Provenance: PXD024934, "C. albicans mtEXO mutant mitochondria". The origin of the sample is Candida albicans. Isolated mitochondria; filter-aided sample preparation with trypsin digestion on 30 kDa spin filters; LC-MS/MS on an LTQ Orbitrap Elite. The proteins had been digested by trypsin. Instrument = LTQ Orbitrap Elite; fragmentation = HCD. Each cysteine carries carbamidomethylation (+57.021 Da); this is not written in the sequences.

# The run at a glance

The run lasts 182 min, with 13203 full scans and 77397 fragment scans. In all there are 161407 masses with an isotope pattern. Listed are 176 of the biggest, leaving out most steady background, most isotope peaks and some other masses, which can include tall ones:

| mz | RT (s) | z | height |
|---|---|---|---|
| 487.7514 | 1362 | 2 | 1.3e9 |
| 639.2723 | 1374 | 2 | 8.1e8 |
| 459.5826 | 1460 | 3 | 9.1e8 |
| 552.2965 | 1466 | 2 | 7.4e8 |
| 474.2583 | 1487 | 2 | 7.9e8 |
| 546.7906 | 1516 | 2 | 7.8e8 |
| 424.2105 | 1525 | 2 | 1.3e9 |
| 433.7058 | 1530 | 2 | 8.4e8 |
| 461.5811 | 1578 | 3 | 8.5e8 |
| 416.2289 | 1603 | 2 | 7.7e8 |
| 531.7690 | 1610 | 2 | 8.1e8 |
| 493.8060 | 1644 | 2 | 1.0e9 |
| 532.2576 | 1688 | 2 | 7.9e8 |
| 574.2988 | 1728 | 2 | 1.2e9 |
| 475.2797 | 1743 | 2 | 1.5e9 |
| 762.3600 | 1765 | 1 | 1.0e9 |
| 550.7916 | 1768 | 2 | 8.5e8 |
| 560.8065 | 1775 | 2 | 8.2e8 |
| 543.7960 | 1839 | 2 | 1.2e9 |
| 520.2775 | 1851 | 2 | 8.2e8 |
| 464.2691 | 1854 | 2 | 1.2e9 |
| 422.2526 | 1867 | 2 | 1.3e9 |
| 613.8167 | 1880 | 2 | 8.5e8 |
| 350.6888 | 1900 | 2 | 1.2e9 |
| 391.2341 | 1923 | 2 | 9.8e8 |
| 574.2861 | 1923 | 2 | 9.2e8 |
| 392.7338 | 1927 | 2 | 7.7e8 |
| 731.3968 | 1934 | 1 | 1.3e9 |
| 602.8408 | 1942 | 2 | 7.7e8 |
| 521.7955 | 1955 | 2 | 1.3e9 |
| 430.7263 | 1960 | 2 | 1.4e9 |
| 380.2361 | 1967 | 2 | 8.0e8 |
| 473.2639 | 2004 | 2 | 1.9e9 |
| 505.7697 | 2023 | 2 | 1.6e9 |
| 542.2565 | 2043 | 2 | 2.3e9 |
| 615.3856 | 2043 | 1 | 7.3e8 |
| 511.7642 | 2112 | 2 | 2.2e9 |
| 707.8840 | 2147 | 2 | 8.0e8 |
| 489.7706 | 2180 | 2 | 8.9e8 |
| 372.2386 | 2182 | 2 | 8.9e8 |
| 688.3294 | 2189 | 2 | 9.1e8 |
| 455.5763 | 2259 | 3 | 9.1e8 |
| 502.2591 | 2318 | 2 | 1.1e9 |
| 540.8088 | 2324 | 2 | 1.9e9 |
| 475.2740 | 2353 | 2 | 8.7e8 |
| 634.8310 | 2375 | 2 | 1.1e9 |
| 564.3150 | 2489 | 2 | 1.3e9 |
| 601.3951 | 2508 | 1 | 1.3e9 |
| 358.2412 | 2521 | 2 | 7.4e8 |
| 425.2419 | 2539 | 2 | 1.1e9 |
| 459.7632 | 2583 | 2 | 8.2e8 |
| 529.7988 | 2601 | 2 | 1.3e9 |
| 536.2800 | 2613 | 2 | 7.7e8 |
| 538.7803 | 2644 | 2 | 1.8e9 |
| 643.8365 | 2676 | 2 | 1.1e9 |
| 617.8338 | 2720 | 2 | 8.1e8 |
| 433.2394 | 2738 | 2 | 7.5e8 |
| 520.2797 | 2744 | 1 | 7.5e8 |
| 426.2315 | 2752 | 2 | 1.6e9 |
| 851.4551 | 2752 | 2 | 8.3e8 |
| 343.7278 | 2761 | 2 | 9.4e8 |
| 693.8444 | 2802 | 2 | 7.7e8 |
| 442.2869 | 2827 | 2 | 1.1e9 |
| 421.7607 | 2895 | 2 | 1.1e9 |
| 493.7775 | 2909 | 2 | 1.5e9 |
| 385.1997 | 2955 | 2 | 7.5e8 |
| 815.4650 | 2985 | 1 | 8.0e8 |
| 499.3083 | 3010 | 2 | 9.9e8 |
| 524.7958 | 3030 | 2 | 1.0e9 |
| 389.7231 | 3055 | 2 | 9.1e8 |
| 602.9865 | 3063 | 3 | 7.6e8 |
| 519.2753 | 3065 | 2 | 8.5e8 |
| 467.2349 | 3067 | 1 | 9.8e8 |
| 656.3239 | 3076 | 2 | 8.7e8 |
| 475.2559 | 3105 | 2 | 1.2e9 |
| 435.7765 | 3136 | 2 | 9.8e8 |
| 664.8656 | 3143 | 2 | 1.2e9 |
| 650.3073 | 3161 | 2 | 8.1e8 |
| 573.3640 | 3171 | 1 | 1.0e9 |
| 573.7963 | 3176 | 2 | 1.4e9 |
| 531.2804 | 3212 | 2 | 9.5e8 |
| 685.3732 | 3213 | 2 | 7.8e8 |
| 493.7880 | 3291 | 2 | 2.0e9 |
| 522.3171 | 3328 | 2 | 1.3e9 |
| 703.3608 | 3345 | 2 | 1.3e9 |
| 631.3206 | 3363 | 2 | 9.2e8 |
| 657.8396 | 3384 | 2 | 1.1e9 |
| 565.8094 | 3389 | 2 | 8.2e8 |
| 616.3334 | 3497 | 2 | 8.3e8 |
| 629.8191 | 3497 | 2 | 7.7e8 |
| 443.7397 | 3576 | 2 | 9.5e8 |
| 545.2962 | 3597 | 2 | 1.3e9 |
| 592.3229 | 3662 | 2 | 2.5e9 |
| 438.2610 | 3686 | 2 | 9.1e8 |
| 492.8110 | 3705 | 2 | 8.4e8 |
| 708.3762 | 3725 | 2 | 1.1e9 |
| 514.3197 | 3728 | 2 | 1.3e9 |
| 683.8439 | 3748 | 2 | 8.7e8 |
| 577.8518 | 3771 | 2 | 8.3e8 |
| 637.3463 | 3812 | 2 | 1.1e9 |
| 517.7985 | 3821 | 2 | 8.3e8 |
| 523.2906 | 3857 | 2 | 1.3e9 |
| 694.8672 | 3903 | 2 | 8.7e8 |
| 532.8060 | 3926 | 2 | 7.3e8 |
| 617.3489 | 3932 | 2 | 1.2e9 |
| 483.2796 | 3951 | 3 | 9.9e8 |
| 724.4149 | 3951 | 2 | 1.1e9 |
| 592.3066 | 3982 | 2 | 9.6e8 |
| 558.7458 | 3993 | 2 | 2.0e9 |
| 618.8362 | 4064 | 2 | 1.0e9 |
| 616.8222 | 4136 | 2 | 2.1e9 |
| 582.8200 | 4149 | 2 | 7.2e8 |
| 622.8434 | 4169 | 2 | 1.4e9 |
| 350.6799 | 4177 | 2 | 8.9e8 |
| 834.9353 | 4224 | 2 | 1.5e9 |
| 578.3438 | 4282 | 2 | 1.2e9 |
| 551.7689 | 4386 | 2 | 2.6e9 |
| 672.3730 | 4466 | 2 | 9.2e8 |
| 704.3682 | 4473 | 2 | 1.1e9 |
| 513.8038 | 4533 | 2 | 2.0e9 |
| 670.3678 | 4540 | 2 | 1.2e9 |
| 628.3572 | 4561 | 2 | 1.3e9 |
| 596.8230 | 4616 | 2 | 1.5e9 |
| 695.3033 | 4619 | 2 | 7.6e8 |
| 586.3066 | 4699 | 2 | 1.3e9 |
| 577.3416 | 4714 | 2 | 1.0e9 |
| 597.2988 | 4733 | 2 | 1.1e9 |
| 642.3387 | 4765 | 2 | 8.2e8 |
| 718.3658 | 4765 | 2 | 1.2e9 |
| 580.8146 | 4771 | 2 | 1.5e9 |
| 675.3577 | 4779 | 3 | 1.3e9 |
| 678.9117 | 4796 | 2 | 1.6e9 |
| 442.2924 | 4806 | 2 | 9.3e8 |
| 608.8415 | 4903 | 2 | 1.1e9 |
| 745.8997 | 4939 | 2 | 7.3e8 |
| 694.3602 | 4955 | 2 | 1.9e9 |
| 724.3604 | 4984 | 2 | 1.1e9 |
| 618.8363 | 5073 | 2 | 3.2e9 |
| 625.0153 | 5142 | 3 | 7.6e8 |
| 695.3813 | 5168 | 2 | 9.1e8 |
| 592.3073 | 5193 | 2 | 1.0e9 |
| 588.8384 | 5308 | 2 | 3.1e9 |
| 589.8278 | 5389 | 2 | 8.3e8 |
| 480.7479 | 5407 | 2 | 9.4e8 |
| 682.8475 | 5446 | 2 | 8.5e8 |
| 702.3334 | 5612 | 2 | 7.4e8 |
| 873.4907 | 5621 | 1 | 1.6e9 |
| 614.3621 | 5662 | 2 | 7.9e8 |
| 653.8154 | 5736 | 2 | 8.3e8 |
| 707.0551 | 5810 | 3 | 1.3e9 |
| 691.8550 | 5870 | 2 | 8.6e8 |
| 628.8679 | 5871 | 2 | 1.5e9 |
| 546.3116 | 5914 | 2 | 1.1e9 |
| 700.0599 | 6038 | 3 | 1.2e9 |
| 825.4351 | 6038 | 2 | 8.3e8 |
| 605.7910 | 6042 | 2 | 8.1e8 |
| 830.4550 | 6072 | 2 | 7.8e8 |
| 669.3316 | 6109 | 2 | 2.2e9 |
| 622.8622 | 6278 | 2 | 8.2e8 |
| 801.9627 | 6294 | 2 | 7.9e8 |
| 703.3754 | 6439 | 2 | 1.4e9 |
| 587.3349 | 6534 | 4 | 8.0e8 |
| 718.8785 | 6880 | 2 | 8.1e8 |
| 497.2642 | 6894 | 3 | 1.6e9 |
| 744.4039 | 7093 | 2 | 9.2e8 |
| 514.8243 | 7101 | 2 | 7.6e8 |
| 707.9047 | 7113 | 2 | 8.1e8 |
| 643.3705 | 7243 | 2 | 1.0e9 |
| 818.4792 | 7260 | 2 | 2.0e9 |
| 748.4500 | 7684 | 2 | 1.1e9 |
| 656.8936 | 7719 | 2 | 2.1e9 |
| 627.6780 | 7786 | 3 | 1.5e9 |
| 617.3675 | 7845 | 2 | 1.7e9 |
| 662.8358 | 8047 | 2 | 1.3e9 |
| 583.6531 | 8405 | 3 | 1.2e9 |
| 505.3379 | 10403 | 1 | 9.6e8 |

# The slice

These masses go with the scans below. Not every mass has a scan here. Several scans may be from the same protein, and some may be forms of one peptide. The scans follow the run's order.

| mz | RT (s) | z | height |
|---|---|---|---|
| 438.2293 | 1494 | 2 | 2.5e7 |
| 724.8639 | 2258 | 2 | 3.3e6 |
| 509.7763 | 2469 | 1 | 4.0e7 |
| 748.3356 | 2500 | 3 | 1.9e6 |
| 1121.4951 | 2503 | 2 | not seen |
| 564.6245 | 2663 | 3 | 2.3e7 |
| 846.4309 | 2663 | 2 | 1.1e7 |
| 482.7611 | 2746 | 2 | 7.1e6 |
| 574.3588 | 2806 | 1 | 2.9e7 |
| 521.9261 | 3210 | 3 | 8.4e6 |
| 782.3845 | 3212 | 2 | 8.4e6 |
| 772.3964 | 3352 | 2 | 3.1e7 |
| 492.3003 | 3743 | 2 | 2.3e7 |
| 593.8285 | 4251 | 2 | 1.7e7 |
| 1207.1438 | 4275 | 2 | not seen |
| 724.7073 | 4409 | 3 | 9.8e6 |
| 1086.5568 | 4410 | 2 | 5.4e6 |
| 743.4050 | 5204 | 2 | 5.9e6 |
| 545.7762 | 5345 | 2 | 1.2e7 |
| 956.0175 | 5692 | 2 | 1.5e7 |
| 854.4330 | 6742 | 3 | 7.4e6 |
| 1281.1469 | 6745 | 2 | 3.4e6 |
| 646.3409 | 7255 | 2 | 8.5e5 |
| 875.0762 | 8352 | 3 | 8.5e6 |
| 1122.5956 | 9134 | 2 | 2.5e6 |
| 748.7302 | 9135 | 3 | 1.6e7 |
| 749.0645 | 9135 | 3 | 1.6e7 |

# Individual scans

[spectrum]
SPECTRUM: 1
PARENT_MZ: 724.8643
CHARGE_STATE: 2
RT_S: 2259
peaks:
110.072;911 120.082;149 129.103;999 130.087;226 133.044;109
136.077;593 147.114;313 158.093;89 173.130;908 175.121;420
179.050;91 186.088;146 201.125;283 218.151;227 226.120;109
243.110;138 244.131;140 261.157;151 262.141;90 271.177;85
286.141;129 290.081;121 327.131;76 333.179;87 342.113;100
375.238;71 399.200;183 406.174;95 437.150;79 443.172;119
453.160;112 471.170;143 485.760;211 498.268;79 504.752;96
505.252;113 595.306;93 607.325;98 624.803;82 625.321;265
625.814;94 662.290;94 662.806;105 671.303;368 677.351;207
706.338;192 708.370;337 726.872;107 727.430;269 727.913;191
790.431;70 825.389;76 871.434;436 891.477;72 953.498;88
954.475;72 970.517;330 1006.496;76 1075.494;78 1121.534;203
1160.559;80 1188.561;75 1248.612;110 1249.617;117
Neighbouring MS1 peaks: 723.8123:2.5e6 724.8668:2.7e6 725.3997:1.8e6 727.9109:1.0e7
Proposed sequence: SIYDPNRDNLNK, 90%
Marked peaks: 129.103 -> y1-H2O | 173.130 -> a2 | 136.077 -> Y immonium | 970.517 -> y8 | 147.114 -> y1 | 201.125 -> b2 | 130.087 -> y1-NH3 | 485.760 -> y8²⁺ | 261.157 -> y2 | 244.131 -> y2-NH3 | 1249.617 -> y10 M+1 | 1248.612 -> y10 | 953.498 -> y8-NH3 | 624.803 -> y10²⁺ | 1075.494 -> b9 | 327.131 -> int. DPN | 1188.561 -> b10

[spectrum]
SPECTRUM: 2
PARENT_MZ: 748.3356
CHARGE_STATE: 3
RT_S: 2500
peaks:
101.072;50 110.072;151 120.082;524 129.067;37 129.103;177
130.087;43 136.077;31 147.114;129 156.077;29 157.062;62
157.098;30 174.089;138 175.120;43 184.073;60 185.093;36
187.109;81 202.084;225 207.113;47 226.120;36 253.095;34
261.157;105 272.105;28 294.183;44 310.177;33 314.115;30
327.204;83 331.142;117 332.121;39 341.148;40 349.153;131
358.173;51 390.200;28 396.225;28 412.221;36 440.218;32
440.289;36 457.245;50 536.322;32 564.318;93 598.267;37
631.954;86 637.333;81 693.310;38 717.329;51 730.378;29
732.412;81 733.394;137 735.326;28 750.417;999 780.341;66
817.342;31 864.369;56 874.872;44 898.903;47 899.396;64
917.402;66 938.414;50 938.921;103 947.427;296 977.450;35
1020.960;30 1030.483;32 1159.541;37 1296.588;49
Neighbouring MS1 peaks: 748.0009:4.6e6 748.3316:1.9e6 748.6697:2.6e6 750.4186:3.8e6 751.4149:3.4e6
Proposed sequence: NSFPSFEHHEIHSSSEENK at M+1, 99%
Marked peaks: 120.082 -> F immonium | 947.427 -> y16²⁺ | 202.084 -> b2 | 129.103 -> y1-H2O | 110.072 -> H immonium | 174.089 -> a2 | 349.153 -> b3 | 147.114 -> y1 | 331.142 -> b3-H2O | 261.157 -> y2 | 938.921 -> y16-NH3²⁺ | 631.954 -> y16³⁺ | 780.341 -> y7 | 917.402 -> y8 | 899.396 -> y8-H2O | 184.073 -> b2-H2O | 717.329 -> y12²⁺ | 938.414 -> y16-H2O²⁺ | 1296.588 -> y11 | 898.903 -> y15²⁺ | 130.087 -> y1-NH3 | 693.310 -> y6 | 598.267 -> int. PSFEH | 185.093 -> int. PS | 1030.483 -> y9 | 157.098 -> int. PS-CO | 1020.960 -> y17²⁺ | 390.200 -> y3 | 735.326 -> int. PSFEHH

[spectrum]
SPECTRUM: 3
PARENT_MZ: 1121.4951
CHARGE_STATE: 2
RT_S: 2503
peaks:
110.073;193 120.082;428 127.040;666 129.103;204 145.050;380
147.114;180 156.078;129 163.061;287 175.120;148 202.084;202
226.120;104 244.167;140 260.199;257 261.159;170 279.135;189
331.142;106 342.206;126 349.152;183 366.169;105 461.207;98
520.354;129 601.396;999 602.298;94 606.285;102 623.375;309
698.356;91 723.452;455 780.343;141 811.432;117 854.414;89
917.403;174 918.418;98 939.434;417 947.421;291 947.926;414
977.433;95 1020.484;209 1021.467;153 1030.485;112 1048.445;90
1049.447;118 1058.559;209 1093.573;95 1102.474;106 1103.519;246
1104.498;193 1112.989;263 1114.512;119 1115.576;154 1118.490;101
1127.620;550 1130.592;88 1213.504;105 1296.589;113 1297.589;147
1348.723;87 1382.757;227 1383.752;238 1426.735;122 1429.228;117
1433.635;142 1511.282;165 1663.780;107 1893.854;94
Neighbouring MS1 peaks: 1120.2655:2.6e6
Proposed sequence: NSFPSFEHHEIHSSSEENK, 99%
Marked peaks: 120.082 -> F immonium | 947.926 -> y16²⁺ M+1 | 947.421 -> y16²⁺ | 1112.989 -> parent-NH3²⁺ | 129.103 -> y1-H2O | 202.084 -> b2 | 110.073 -> H immonium | 349.152 -> b3 | 147.114 -> y1 | 917.403 -> y8 | 261.159 -> y2 | 1297.589 -> y11 M+1 | 1433.635 -> y12 | 780.343 -> y7 | 1296.589 -> y11 | 1030.485 -> y9 | 331.142 -> b3-H2O | 606.285 -> y5 | 461.207 -> int. PSFE | 1893.854 -> y16 | 1048.445 -> b18²⁺

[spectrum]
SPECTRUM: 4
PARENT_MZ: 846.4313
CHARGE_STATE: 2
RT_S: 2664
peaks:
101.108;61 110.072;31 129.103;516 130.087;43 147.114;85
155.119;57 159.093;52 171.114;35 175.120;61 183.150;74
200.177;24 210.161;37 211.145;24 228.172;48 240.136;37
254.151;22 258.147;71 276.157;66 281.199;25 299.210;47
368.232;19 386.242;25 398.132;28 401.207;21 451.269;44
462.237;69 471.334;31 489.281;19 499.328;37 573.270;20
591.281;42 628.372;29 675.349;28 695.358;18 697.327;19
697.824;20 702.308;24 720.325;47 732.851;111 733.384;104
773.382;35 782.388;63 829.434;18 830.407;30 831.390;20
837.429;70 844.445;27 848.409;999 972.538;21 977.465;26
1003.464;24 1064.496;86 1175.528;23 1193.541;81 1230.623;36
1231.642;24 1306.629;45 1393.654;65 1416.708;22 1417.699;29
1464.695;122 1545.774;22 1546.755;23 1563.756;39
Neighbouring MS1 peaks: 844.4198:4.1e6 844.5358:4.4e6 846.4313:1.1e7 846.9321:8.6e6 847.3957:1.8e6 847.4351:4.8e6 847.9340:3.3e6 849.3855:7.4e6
Proposed sequence: KVASLESEKEEWEK, 99%
Marked peaks: 129.103 -> y1-H2O | 1464.695 -> y12 | 732.851 -> y12²⁺ | 1064.496 -> y8 | 147.114 -> y1 | 1193.541 -> y9 | 258.147 -> y2-H2O | 837.429 -> parent-H2O²⁺ | 462.237 -> y3 | 276.157 -> y2 | 1393.654 -> y11 | 782.388 -> y13²⁺ | 101.108 -> a1 | 159.093 -> W immonium | 228.172 -> b2 | 299.210 -> b3 | 720.325 -> y5 | 1306.629 -> y10 | 130.087 -> y1-NH3 | 591.281 -> y4 | 1563.756 -> y13 | 210.161 -> b2-H2O | 499.328 -> b5 | 1230.623 -> b11 | 773.382 -> b13²⁺ | 171.114 -> int. VA | 471.334 -> a5 | 830.407 -> y6-H2O | 628.372 -> b6 | 1417.699 -> b12 M+1 | 844.445 -> b8 | 977.465 -> y7 | 281.199 -> b3-H2O | 386.242 -> b4 | 702.308 -> y5-H2O | 200.177 -> a2 | 211.145 -> b2-NH3 | 1175.528 -> y9-H2O | 1416.708 -> b12 | 401.207 -> int. ASLE | 972.538 -> b9 | 831.390 -> y6-NH3 | 573.270 -> y4-H2O | 697.824 -> y11²⁺ M+1 | 697.327 -> y11²⁺ | 368.232 -> b4-H2O

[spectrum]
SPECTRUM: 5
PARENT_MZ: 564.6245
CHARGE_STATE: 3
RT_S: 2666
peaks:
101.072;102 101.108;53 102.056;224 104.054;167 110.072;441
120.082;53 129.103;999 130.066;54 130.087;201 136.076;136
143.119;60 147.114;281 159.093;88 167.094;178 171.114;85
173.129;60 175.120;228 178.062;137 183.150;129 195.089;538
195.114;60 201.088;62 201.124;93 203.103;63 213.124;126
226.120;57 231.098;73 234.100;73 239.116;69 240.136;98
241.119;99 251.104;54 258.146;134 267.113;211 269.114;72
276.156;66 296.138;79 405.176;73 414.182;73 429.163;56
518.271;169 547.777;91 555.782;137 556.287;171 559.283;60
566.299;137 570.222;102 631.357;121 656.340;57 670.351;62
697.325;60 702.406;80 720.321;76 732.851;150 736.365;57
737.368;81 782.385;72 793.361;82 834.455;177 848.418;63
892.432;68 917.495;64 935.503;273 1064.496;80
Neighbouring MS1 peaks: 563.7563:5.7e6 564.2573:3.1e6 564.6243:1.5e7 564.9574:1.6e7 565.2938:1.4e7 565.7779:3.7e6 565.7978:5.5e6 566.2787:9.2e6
The same neutral mass as scan 4, at another charge and at about the same time. Shared peaks include scan 4's y1, y2, y5, y8, y11²⁺, y12²⁺ and y13²⁺.
Proposed sequence: KVASLESEKEEWEK, 99%
Marked peaks: 129.103 -> y1-H2O | 147.114 -> y1 | 102.056 -> E immonium | 130.087 -> y1-NH3 | 732.851 -> y12²⁺ | 258.146 -> y2-H2O | 159.093 -> W immonium | 1064.496 -> y8 | 720.321 -> y5 | 782.385 -> y13²⁺ | 276.156 -> y2 | 848.418 -> y6 | 697.325 -> y11²⁺ | 130.066 -> y2-NH3²⁺ | 101.108 -> a1

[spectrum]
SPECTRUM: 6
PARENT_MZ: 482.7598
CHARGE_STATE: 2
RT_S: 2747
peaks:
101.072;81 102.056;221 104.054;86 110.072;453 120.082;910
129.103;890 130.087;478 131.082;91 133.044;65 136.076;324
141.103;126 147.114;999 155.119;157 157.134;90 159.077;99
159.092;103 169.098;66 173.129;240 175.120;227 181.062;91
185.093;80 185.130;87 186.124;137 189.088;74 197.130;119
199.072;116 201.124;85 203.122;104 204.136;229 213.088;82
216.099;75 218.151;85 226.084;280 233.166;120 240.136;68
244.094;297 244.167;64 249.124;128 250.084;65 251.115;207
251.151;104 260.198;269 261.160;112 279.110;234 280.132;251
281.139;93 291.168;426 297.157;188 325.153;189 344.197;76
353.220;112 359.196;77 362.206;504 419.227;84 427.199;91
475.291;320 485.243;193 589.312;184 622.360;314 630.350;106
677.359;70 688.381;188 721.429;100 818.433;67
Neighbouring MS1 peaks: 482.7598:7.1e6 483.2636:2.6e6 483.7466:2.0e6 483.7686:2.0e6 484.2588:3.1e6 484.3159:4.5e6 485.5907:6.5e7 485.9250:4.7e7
Proposed sequence: ENVFIASGK, 99%
Marked peaks: 147.114 -> y1 | 120.082 -> F immonium | 129.103 -> y1-H2O | 362.206 -> y4 | 130.087 -> y1-NH3 | 291.168 -> y3 | 475.291 -> y5 | 622.360 -> y6 | 244.094 -> b2 | 226.084 -> b2-H2O | 204.136 -> y2 | 102.056 -> a1 | 325.153 -> b3-H2O | 186.124 -> y2-H2O | 233.166 -> int. FI-CO | 261.160 -> int. FI | 721.429 -> y7 | 159.077 -> int. AS | 131.082 -> int. AS-CO | 157.134 -> int. IA-CO | 185.130 -> int. IA | 344.197 -> y4-H2O | 216.099 -> a2

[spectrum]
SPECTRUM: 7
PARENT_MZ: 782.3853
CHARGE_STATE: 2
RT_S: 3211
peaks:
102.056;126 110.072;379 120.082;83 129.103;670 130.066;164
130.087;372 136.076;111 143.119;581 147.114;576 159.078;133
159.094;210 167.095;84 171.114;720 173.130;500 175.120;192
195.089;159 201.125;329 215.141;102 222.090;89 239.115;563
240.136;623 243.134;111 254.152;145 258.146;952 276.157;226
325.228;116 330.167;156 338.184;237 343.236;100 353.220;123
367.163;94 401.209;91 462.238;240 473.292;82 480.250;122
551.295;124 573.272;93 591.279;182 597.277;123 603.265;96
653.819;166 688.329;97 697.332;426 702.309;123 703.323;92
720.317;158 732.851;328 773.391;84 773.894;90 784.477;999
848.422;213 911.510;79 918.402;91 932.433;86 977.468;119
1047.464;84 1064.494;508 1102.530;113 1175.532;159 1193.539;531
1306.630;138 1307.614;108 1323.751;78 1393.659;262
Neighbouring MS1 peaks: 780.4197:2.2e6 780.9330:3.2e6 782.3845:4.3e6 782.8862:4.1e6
Compared with scan 4, the neutral mass is about 128.09 Da lighter. Recurring here: scan 4's y4, y7, y8, y9, y10, y11, y11²⁺ and y12²⁺. Moved by the same mass: that scan's b3 to 171.114 (b2 here), b4 to 258.146 (b3 here), b11 to 1102.530 (b10 here).
Proposed sequence: VASLESEKEEWEK, 99%
Marked peaks: 258.146 -> b3 | 171.114 -> b2 | 129.103 -> y1-H2O | 240.136 -> b3-H2O | 143.119 -> a2 | 147.114 -> y1 | 1193.539 -> y9 | 1064.494 -> y8 | 173.130 -> int. SL-CO | 697.332 -> y11²⁺ | 130.087 -> y1-NH3 | 201.125 -> int. SL | 732.851 -> y12²⁺ | 1393.659 -> y11 | 462.238 -> y3 | 276.157 -> y2 | 848.422 -> y6 | 159.094 -> W immonium | 591.279 -> y4 | 653.819 -> y10²⁺ | 1175.532 -> y9-H2O | 330.167 -> int. SLE | 1306.630 -> y10 | 159.078 -> int. AS | 102.056 -> E immonium | 597.277 -> y9²⁺ | 702.309 -> y5-H2O | 353.220 -> b4-H2O | 977.468 -> y7 | 1102.530 -> b10 | 243.134 -> int. LE | 215.141 -> int. LE-CO | 688.329 -> y11-H2O²⁺ | 573.272 -> y4-H2O | 1047.464 -> y8-NH3

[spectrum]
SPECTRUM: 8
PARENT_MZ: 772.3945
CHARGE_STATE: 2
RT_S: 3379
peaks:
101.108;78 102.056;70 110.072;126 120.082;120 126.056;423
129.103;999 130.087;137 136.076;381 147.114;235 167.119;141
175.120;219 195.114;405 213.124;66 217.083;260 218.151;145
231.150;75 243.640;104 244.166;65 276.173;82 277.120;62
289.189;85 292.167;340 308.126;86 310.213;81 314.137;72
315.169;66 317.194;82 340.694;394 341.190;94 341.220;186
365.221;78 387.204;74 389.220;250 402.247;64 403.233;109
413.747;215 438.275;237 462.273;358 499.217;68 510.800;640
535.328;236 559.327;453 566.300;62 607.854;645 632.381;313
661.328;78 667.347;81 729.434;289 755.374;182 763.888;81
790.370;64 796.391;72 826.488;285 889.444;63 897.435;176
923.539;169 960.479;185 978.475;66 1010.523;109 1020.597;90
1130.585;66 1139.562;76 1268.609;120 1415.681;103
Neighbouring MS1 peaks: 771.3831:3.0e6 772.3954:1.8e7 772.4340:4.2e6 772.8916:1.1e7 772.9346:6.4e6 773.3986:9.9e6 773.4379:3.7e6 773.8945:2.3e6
Proposed sequence: KFEELTETYNAAK, 90%
Marked peaks: 129.103 -> y1-H2O | 136.076 -> Y immonium | 147.114 -> y1 | 960.479 -> b8-H2O | 897.435 -> y8 | 218.151 -> y2 | 130.087 -> y1-NH3 | 120.082 -> F immonium | 1268.609 -> y11 | 1010.523 -> y9 | 403.233 -> y4 | 1415.681 -> y12 | 289.189 -> y3 | 276.173 -> b2 | 667.347 -> y6 | 101.108 -> a1 | 1139.562 -> y10 | 387.204 -> b3-H2O | 796.391 -> y7 | 102.056 -> E immonium | 978.475 -> b8 | 566.300 -> y5

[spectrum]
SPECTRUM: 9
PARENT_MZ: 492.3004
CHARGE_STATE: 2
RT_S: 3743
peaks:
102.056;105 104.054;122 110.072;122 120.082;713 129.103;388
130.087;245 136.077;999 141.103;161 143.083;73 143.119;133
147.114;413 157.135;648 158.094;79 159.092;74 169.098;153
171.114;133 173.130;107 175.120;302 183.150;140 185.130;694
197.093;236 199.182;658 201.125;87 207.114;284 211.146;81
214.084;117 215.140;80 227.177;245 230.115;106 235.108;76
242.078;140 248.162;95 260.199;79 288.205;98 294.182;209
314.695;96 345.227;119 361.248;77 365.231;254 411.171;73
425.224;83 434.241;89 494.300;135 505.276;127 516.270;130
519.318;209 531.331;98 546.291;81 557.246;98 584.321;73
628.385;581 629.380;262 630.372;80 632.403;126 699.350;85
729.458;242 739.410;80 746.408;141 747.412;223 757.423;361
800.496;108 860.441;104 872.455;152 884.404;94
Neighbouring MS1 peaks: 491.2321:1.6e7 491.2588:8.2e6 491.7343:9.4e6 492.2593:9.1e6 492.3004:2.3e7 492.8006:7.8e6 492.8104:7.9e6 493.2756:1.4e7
Proposed sequence: IIEPSVGLR, 99%
Marked peaks: 199.182 -> a2 | 628.385 -> y6 | 757.423 -> y7 | 175.120 -> y1 | 227.177 -> b2 | 345.227 -> y3 | 102.056 -> E immonium | 288.205 -> y2 | 531.331 -> y5 | 314.695 -> y6²⁺ | 739.410 -> y7-H2O | 158.094 -> y1-NH3
Likely co-fragmented peptide: ALAPITGTLK, charge 2, m/z 492.81; its peaks: 147.114 -> y1 | 185.130 -> b2 | 260.199 -> y2 | 361.248 -> y3 | 519.318 -> y5 | 632.403 -> y6 | 729.458 -> y7 | 800.496 -> y8

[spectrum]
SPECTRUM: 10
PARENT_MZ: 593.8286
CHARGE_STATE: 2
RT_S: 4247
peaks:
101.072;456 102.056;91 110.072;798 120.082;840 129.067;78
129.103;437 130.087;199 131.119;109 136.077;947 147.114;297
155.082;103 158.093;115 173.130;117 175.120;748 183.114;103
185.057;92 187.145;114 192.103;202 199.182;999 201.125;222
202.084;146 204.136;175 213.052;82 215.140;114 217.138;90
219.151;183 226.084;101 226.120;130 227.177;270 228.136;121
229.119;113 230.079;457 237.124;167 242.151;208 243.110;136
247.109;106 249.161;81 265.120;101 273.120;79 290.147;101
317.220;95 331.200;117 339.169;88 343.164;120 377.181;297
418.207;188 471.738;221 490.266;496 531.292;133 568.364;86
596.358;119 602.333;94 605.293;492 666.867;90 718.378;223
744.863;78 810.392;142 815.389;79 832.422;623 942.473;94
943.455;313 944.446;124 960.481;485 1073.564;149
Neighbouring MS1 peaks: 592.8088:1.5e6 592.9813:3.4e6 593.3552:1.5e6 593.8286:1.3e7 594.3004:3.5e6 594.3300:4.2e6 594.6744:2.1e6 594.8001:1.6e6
Proposed sequence: ILQNLDISDR, 99%
Marked peaks: 199.182 -> a2 | 175.120 -> y1 | 832.422 -> y7 | 490.266 -> y4 | 605.293 -> y5 | 960.481 -> y8 | 101.072 -> Q immonium | 943.455 -> y8-NH3 | 377.181 -> y3 | 227.177 -> b2 | 718.378 -> y6 | 471.738 -> y8-H2O²⁺ | 1073.564 -> y9 | 343.164 -> int. NLD | 158.093 -> y1-NH3 | 290.147 -> y2 | 942.473 -> y8-H2O | 815.389 -> y7-NH3 | 273.120 -> y2-NH3

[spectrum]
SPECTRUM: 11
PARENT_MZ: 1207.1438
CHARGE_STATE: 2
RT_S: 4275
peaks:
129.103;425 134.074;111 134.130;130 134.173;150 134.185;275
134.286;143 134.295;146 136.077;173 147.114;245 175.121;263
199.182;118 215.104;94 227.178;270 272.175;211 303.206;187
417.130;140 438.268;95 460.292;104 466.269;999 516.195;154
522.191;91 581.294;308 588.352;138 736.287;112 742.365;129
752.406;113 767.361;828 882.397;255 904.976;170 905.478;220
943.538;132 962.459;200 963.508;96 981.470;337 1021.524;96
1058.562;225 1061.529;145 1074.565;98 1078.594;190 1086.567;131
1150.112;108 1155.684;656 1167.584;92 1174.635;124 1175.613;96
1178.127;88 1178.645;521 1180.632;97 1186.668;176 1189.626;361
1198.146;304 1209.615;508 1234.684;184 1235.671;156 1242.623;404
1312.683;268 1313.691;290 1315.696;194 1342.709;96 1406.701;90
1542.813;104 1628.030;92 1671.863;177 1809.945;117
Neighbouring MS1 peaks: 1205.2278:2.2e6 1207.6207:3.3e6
Proposed sequence: IKELEQENLEKDNQIQALTR at M+1, 98%
Marked peaks: 1209.615 -> b10-NH3 | 1198.146 -> parent-NH3²⁺ | 175.121 -> y1 | 1058.562 -> y9 | 1315.696 -> y11 | 1671.863 -> y14 | 1186.668 -> y10 | 588.352 -> y5 | 943.538 -> y8 | 1150.112 -> y19²⁺ | 1542.813 -> y13 | 460.292 -> y4 | 1021.524 -> y17²⁺

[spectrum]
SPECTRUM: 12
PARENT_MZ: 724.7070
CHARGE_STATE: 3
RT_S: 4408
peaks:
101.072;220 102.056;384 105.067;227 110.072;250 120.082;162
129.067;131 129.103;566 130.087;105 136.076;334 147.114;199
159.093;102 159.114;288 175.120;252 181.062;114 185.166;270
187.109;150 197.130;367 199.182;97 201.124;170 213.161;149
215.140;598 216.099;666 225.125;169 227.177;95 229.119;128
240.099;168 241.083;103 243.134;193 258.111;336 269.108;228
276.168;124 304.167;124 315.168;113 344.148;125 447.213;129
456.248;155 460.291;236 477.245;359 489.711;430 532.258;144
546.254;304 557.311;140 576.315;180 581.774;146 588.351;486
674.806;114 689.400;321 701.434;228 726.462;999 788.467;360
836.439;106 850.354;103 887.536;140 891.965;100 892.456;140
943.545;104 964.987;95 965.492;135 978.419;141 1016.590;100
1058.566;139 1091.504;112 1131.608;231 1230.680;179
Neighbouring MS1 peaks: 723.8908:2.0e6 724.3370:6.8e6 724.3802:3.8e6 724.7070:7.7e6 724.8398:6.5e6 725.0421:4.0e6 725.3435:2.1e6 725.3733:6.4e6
Proposed sequence: ELEQENLEKDNQIQALTR at M+1, 99%
Marked peaks: 215.140 -> a2 | 588.351 -> y5 | 102.056 -> a1 | 175.120 -> y1 | 460.291 -> y4 | 701.434 -> y6 | 101.072 -> Q immonium | 243.134 -> b2 | 225.125 -> b2-H2O | 1058.566 -> y9 | 965.492 -> y16²⁺ M+1 | 276.168 -> y2 | 836.439 -> y14²⁺ | 943.545 -> y8 | 891.965 -> y15-NH3²⁺ | 964.987 -> y16²⁺

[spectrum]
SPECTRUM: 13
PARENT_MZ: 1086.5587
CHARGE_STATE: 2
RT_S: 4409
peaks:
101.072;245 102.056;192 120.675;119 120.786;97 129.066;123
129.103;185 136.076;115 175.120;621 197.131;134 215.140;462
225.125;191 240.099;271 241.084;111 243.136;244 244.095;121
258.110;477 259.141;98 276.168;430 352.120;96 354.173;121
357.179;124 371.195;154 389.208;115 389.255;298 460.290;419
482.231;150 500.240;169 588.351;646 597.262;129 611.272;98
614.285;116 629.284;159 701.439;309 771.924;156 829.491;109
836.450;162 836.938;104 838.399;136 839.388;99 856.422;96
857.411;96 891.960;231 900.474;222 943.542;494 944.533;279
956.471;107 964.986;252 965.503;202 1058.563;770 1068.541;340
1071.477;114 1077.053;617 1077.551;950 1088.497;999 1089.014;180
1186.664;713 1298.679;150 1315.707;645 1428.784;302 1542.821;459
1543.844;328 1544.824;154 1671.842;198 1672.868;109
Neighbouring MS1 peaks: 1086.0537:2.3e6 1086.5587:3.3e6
Proposed sequence: ELEQENLEKDNQIQALTR at M+1, 99%
Marked peaks: 1077.551 -> parent-NH3²⁺ | 1058.563 -> y9 | 1186.664 -> y10 | 588.351 -> y5 | 1315.707 -> y11 | 175.120 -> y1 | 1077.053 -> parent-H2O²⁺ | 943.542 -> y8 | 258.110 -> int. EQ | 215.140 -> a2 | 1542.821 -> y13 | 276.168 -> y2 | 460.290 -> y4 | 701.439 -> y6 | 1428.784 -> y12 | 389.255 -> y3 | 240.099 -> int. EQ-H2O | 964.986 -> y16²⁺ | 101.072 -> Q immonium | 243.136 -> b2 | 891.960 -> y15-NH3²⁺ | 900.474 -> y15²⁺ | 102.056 -> a1 | 225.125 -> b2-H2O | 500.240 -> b4 | 836.450 -> y14²⁺ | 629.284 -> b5 | 771.924 -> y13²⁺ | 371.195 -> int. LEQ | 482.231 -> b4-H2O | 1298.679 -> y11-NH3 | 838.399 -> b7-H2O | 357.179 -> int. ENL | 244.095 -> int. EN | 354.173 -> b3-H2O | 829.491 -> y7 | 956.471 -> y16-NH3²⁺ | 839.388 -> b7-NH3 | 259.141 -> y2-NH3 | 611.272 -> b5-H2O | 856.422 -> b14²⁺

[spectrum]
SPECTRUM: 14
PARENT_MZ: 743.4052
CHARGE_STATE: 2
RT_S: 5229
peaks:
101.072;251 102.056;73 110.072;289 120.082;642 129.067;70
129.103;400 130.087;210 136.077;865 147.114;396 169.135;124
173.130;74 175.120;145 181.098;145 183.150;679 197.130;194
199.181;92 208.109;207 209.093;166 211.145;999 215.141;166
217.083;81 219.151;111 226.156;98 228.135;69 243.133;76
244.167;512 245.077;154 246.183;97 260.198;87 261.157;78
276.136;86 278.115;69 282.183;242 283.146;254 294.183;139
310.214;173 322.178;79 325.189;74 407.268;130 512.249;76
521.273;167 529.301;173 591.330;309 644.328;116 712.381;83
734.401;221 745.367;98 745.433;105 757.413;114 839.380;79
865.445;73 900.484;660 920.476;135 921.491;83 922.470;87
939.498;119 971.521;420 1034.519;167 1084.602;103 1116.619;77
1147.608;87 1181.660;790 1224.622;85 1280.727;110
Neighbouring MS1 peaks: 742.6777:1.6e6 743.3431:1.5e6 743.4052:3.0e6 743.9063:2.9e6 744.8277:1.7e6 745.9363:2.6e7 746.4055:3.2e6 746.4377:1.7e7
Proposed sequence: QPILNYIDSPTPK, 99%
Marked peaks: 136.077 -> Y immonium | 244.167 -> y2 | 129.103 -> y1-H2O | 147.114 -> y1 | 101.072 -> a1 | 734.401 -> parent-H2O²⁺ | 130.087 -> y1-NH3 | 208.109 -> b2-H2O | 529.301 -> y5 | 1034.519 -> y9 | 209.093 -> b2-NH3 | 920.476 -> y8 | 939.498 -> b8-H2O | 644.328 -> y6 | 757.413 -> y7 | 226.156 -> y2-H2O | 1147.608 -> y10 | 1224.622 -> b11-H2O | 322.178 -> b3-NH3

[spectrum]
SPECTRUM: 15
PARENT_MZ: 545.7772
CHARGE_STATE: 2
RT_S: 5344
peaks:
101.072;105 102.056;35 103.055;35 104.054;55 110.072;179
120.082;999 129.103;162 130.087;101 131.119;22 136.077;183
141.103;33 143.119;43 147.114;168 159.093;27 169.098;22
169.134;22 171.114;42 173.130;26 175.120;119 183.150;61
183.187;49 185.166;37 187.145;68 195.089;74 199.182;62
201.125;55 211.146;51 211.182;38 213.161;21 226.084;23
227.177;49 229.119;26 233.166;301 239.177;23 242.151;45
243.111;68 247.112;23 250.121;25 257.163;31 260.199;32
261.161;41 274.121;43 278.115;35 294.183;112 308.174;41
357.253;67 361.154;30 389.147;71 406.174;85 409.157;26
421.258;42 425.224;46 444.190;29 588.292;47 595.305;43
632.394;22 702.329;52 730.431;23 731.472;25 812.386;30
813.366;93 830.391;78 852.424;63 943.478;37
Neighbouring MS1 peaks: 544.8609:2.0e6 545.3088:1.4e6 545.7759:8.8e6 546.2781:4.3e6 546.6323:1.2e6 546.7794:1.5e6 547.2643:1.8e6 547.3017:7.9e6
Proposed sequence: FLQNYMFK, 99%
Marked peaks: 120.082 -> F immonium | 233.166 -> a2 | 136.077 -> Y immonium | 147.114 -> y1 | 129.103 -> y1-H2O | 294.183 -> y2 | 101.072 -> Q immonium | 130.087 -> y1-NH3 | 813.366 -> y6-NH3 | 406.174 -> int. QNY | 830.391 -> y6 | 243.111 -> int. QN | 104.054 -> M immonium | 702.329 -> y5 | 588.292 -> y4 | 425.224 -> y3 | 242.151 -> int. LQ | 261.161 -> b2 | 943.478 -> y7 | 278.115 -> int. NY | 409.157 -> int. NYM | 250.121 -> int. NY-CO

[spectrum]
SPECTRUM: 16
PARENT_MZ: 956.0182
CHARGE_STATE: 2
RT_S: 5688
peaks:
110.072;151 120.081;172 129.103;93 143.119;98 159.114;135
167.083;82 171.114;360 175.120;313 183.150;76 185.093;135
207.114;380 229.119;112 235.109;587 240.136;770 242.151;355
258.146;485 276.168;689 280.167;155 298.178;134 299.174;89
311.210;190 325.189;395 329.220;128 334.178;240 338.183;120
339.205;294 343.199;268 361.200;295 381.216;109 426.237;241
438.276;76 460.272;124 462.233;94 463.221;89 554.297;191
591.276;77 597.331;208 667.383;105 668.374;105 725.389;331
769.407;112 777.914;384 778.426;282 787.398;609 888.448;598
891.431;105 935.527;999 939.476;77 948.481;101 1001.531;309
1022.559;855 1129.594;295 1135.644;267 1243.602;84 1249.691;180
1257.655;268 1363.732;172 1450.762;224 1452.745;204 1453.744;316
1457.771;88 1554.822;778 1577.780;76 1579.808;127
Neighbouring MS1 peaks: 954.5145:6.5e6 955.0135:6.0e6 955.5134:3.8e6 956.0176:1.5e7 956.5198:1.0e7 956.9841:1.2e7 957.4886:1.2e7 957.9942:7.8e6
Proposed sequence: VASVPSLQQITPVEADTR, 99%
Marked peaks: 1554.822 -> y14 | 240.136 -> b3-H2O | 276.168 -> y2 | 787.398 -> y7 | 888.448 -> y8 | 258.146 -> b3 | 325.189 -> int. QIT-H2O | 777.914 -> y14²⁺ | 171.114 -> b2 | 175.120 -> y1 | 1001.531 -> y9 | 1129.594 -> y10 | 339.205 -> b4-H2O | 343.199 -> int. QIT | 1257.655 -> y11 | 426.237 -> int. PSLQ | 554.297 -> int. PSLQQ | 280.167 -> int. PSL-H2O | 298.178 -> int. PSL | 769.407 -> y14-NH3²⁺ | 667.383 -> int. PSLQQI | 143.119 -> a2 | 462.233 -> y4 | 1457.771 -> y13 | 591.276 -> y5
Likely co-fragmented peptide: SFVESNNLSPIGAHVWR, charge 2, m/z 956.99; its peaks: 235.109 -> b2 | 334.178 -> b3 | 361.200 -> y2 | 460.272 -> y3 | 463.221 -> b4 | 597.331 -> y4 | 725.389 -> y6 | 891.431 -> b8 | 935.527 -> y8 | 1022.559 -> y9 | 1135.644 -> y10 | 1249.691 -> y11 | 1363.732 -> y12 | 1450.762 -> y13 | 1579.808 -> y14

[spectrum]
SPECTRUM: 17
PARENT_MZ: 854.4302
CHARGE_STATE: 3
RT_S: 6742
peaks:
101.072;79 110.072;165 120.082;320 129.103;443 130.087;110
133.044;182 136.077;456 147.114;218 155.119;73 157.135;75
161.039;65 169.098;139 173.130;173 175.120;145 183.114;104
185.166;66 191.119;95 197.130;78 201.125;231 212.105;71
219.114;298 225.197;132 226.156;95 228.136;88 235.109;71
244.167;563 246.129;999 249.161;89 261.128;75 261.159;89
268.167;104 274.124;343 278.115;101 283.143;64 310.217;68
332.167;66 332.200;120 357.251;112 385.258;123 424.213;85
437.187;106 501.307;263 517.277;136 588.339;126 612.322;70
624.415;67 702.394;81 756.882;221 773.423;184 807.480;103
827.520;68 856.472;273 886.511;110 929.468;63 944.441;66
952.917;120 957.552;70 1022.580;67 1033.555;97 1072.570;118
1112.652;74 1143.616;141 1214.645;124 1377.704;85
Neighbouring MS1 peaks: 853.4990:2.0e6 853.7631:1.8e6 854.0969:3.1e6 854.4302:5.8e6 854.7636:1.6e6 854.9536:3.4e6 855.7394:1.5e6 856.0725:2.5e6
Proposed sequence: CLYNLGDATSHNFTNINPAVIPK at M+2, 30% / CLYNLGDATSHN[Deamidated]FTNINPAVIPK at M+1, 20% / CLYNLGDATSHNFTN[Deamidated]INPAVIPK at M+1, 15% / CLYN[Deamidated]LGDATSHNFTNINPAVIPK at M+1, 15%
Deamidation and a 13C precursor both add about 1 Da.
Marked peaks (best match): 246.129 -> a2 | 244.167 -> y2 | 136.077 -> Y immonium | 129.103 -> y1-H2O | 274.124 -> b2 | 120.082 -> F immonium | 147.114 -> y1 | 133.044 -> a1 | 110.072 -> H immonium | 357.251 -> y3 | 130.087 -> y1-NH3 | 437.187 -> b3 | 268.167 -> int. PAV | 226.156 -> y2-H2O | 310.217 -> int. VIP | 624.415 -> y6 | 283.143 -> int. NPA

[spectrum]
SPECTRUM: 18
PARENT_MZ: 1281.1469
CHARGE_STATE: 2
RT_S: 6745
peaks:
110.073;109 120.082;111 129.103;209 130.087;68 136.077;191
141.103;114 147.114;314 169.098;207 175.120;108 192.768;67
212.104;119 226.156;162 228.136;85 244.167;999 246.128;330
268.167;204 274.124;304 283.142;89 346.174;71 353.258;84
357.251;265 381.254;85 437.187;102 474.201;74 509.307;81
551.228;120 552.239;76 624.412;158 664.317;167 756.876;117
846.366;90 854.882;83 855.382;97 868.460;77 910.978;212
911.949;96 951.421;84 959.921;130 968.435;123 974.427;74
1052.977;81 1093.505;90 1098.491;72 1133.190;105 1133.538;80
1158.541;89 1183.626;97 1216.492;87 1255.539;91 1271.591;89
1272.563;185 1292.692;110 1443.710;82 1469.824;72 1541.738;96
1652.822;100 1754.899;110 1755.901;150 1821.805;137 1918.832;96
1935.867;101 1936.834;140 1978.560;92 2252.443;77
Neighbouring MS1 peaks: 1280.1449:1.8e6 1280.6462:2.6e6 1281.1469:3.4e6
Proposed sequence: CLYNLGDATSHNFTNINPAVIPK at M+2, 90%
Marked peaks: 244.167 -> y2 | 246.128 -> a2 | 147.114 -> y1 | 274.124 -> b2 | 357.251 -> y3 | 910.978 -> y17-H2O²⁺ | 129.103 -> y1-H2O | 169.098 -> int. PA | 268.167 -> int. PAV | 136.077 -> Y immonium | 664.317 -> b5 | 226.156 -> y2-H2O | 624.412 -> y6 | 1821.805 -> b16 | 959.921 -> b17-NH3²⁺ | 968.435 -> b17²⁺ | 551.228 -> b4 | 212.104 -> int. NP | 141.103 -> int. PA-CO | 120.082 -> F immonium | 110.073 -> H immonium | 437.187 -> b3 | 1935.867 -> b17 | 855.382 -> b15²⁺ M+1 | 1918.832 -> b17-NH3 | 846.366 -> b15-NH3²⁺ | 1093.505 -> b20-NH3²⁺ | 283.142 -> int. NPA | 1158.541 -> b21²⁺ | 381.254 -> int. PAVI | 228.136 -> int. NL | 854.882 -> b15²⁺ | 130.087 -> y1-NH3

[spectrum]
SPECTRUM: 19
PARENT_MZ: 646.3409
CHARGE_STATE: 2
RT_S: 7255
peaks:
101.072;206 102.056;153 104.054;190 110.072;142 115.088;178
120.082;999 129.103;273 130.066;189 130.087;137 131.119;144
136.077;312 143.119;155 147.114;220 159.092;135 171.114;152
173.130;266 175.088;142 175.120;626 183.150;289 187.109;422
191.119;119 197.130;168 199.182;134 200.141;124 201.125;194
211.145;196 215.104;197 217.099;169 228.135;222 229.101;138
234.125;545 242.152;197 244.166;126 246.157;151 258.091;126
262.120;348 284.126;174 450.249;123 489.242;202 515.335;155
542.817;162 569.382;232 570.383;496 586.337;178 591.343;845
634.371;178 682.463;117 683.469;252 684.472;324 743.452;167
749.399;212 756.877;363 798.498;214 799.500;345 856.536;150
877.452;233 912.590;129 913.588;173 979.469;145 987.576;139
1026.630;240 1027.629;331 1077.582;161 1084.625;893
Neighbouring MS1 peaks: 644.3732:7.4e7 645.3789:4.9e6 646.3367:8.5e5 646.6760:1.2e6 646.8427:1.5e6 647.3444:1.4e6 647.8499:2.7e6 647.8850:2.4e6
Proposed sequence: DVSLQDAIAGFR, 99%
Marked peaks: 120.082 -> F immonium | 175.120 -> y1 | 187.109 -> a2 | 877.452 -> y8 | 749.399 -> y7 | 101.072 -> Q immonium | 242.152 -> int. IAG | 215.104 -> b2 | 634.371 -> y6 | 284.126 -> b3-H2O | 1077.582 -> y10 | 450.249 -> y4

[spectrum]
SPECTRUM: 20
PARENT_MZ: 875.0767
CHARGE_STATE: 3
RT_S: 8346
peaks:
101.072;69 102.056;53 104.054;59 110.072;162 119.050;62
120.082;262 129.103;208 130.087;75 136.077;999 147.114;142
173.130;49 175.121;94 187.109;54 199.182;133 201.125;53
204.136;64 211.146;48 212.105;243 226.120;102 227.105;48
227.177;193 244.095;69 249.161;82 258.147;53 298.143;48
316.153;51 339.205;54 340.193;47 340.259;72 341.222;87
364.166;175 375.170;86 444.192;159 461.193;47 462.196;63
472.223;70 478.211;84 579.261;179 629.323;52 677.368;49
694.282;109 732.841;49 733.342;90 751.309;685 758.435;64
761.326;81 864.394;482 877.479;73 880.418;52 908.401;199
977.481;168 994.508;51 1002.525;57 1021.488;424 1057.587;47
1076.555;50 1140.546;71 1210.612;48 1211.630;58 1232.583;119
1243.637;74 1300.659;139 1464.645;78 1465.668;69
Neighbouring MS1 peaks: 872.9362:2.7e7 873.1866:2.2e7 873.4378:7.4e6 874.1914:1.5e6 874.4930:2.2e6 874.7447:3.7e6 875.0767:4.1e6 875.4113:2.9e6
Proposed sequence: MTDLYHFIPNYSYIIGDTNCGK at M+1, 98%
Marked peaks: 136.077 -> Y immonium | 751.309 -> y7 | 864.394 -> y8 | 1021.488 -> b8 | 120.082 -> F immonium | 212.105 -> int. PN | 129.103 -> y1-H2O | 908.401 -> b7 | 227.177 -> int. II | 579.261 -> y5 | 364.166 -> y3 | 977.481 -> y9 | 110.072 -> H immonium | 147.114 -> y1 | 199.182 -> int. II-CO | 1232.583 -> b10 | 694.282 -> y6 | 733.342 -> a6 | 375.170 -> int. PNY | 478.211 -> y4 | 761.326 -> b6 | 130.087 -> y1-NH3 | 1140.546 -> y10 | 1465.668 -> b12-NH3 | 204.136 -> y2 | 104.054 -> M immonium | 187.109 -> y2-NH3 | 732.841 -> b12-H2O²⁺ | 211.146 -> int. IP

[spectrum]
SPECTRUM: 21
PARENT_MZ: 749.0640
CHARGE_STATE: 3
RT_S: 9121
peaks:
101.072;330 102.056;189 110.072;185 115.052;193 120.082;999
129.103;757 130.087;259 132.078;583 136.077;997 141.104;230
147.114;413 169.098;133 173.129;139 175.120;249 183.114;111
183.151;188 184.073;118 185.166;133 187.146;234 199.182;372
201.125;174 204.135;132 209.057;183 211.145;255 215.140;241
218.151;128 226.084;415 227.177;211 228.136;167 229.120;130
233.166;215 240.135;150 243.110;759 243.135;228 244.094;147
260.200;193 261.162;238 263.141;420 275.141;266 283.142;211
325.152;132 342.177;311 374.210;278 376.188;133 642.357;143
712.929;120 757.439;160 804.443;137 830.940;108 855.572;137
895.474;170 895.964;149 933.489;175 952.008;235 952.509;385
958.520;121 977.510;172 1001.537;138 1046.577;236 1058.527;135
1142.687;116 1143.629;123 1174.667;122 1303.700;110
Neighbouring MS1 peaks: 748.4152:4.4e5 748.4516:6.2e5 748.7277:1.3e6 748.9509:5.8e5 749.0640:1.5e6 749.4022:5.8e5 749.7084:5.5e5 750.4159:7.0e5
Proposed sequence: NQVLEEEVEKLETSLNEIK at M+1, 99%
Marked peaks: 243.110 -> b2 | 129.103 -> y1-H2O | 226.084 -> b2-NH3 | 147.114 -> y1 | 952.509 -> y16²⁺ M+1 | 101.072 -> Q immonium | 342.177 -> b3 | 130.087 -> y1-NH3 | 1046.577 -> y9 | 952.008 -> y16²⁺ | 243.135 -> y4-H2O²⁺ | 260.200 -> y2 | 102.056 -> E immonium | 933.489 -> y8 | 895.474 -> y15²⁺ | 1001.537 -> y17²⁺ | 804.443 -> y7 | 325.152 -> b3-NH3 | 1174.667 -> y10 | 1303.700 -> y11 | 830.940 -> y14²⁺

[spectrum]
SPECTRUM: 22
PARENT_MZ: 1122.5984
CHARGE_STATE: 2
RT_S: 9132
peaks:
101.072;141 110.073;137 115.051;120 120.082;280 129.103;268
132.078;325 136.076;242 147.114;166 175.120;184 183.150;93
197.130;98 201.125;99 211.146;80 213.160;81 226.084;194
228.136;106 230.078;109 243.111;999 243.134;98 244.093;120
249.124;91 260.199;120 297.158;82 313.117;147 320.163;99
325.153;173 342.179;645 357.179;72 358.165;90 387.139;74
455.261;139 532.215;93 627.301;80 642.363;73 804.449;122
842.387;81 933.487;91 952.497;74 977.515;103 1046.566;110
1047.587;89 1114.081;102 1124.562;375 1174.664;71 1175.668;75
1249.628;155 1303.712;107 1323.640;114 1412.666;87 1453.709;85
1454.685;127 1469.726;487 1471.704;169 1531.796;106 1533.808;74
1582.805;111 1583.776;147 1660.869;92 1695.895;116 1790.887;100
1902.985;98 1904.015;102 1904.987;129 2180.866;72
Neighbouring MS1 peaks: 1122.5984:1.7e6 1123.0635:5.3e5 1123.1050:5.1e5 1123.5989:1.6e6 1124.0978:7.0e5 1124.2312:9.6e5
Proposed sequence: NQVLEEEVEKLETSLNEIK, 90%
Marked peaks: 243.111 -> b2 | 342.179 -> b3 | 129.103 -> y1-H2O | 226.084 -> b2-NH3 | 325.153 -> b3-NH3 | 147.114 -> y1 | 101.072 -> Q immonium | 455.261 -> b4 | 804.449 -> y7 | 260.199 -> y2 | 1046.566 -> y9 | 1303.712 -> y11 | 1531.796 -> y13 | 1114.081 -> parent-NH3²⁺ | 1902.985 -> y16 | 1660.869 -> y14 | 933.487 -> y8 | 842.387 -> b7 | 1175.668 -> y10 M+1 | 357.179 -> int. LNE | 1174.664 -> y10

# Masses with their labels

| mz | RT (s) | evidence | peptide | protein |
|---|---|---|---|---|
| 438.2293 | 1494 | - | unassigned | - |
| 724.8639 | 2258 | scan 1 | SIYDPNRDNLNK | GEP3 |
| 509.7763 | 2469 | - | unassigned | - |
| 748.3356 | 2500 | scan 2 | NSFPSFEHHEIHSSSEENK at M+1 | MDM10 |
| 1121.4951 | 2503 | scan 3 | NSFPSFEHHEIHSSSEENK | MDM10 |
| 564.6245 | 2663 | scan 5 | KVASLESEKEEWEK | TPM2 |
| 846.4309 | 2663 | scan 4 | KVASLESEKEEWEK | TPM2 |
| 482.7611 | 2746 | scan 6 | ENVFIASGK | GEP3 |
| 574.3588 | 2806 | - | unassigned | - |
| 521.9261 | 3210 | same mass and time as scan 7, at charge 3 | VASLESEKEEWEK | TPM2 |
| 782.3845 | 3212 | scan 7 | VASLESEKEEWEK | TPM2 |
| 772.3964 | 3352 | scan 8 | KFEELTETYNAAK | TPM2 |
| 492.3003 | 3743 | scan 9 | IIEPSVGLR | MDM10 |
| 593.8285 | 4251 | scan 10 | ILQNLDISDR | GEP3 |
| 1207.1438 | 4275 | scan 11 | IKELEQENLEKDNQIQALTR at M+1 | TPM2 |
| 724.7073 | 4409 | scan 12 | ELEQENLEKDNQIQALTR at M+1 | TPM2 |
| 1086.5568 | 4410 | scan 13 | ELEQENLEKDNQIQALTR at M+1 | TPM2 |
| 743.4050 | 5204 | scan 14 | QPILNYIDSPTPK | GEP3 |
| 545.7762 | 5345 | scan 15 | FLQNYMFK | GEP3 |
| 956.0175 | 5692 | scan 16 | VASVPSLQQITPVEADTR | GEP3 |
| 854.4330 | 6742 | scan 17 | CLYNLGDATSHNFTNINPAVIPK at M+2 (only a guess) | MDM10, if the peptide is right |
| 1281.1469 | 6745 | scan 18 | CLYNLGDATSHNFTNINPAVIPK at M+2 | MDM10 |
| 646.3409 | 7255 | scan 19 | DVSLQDAIAGFR | MDM10 |
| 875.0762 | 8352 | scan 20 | MTDLYHFIPNYSYIIGDTNCGK at M+1 | GEP3 |
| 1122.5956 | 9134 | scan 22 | NQVLEEEVEKLETSLNEIK | TPM2 |
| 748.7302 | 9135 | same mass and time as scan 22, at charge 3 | NQVLEEEVEKLETSLNEIK | TPM2 |
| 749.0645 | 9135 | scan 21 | NQVLEEEVEKLETSLNEIK at M+1 | TPM2 |

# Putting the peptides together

- Scans 1, 6, 10, 14, 15, 16 and 20: 7 peptides of Genetic interactor of prohibitins 3, mitochondrial (GEP3, Q5ADV5). These scans cover residues 82-91, 108-125, 155-166, 238-245, 252-260, 265-286 and 538-550 of its 629 residues.
- Scans 2, 3, 9, 18 and 19: 4 peptides of Mitochondrial distribution and morphology protein 10 (MDM10, Q59LL4). These scans cover residues 88-108, 192-214 and 311-329 of its 473 residues. Scan 17 may belong here too.
- Scans 4, 5, 7, 8, 11, 12, 13, 21 and 22: 6 peptides of Tropomyosin (TPM2, A0A1D8PTR7). These scans cover residues 29-48, 50-68 and 122-148 of its 161 residues.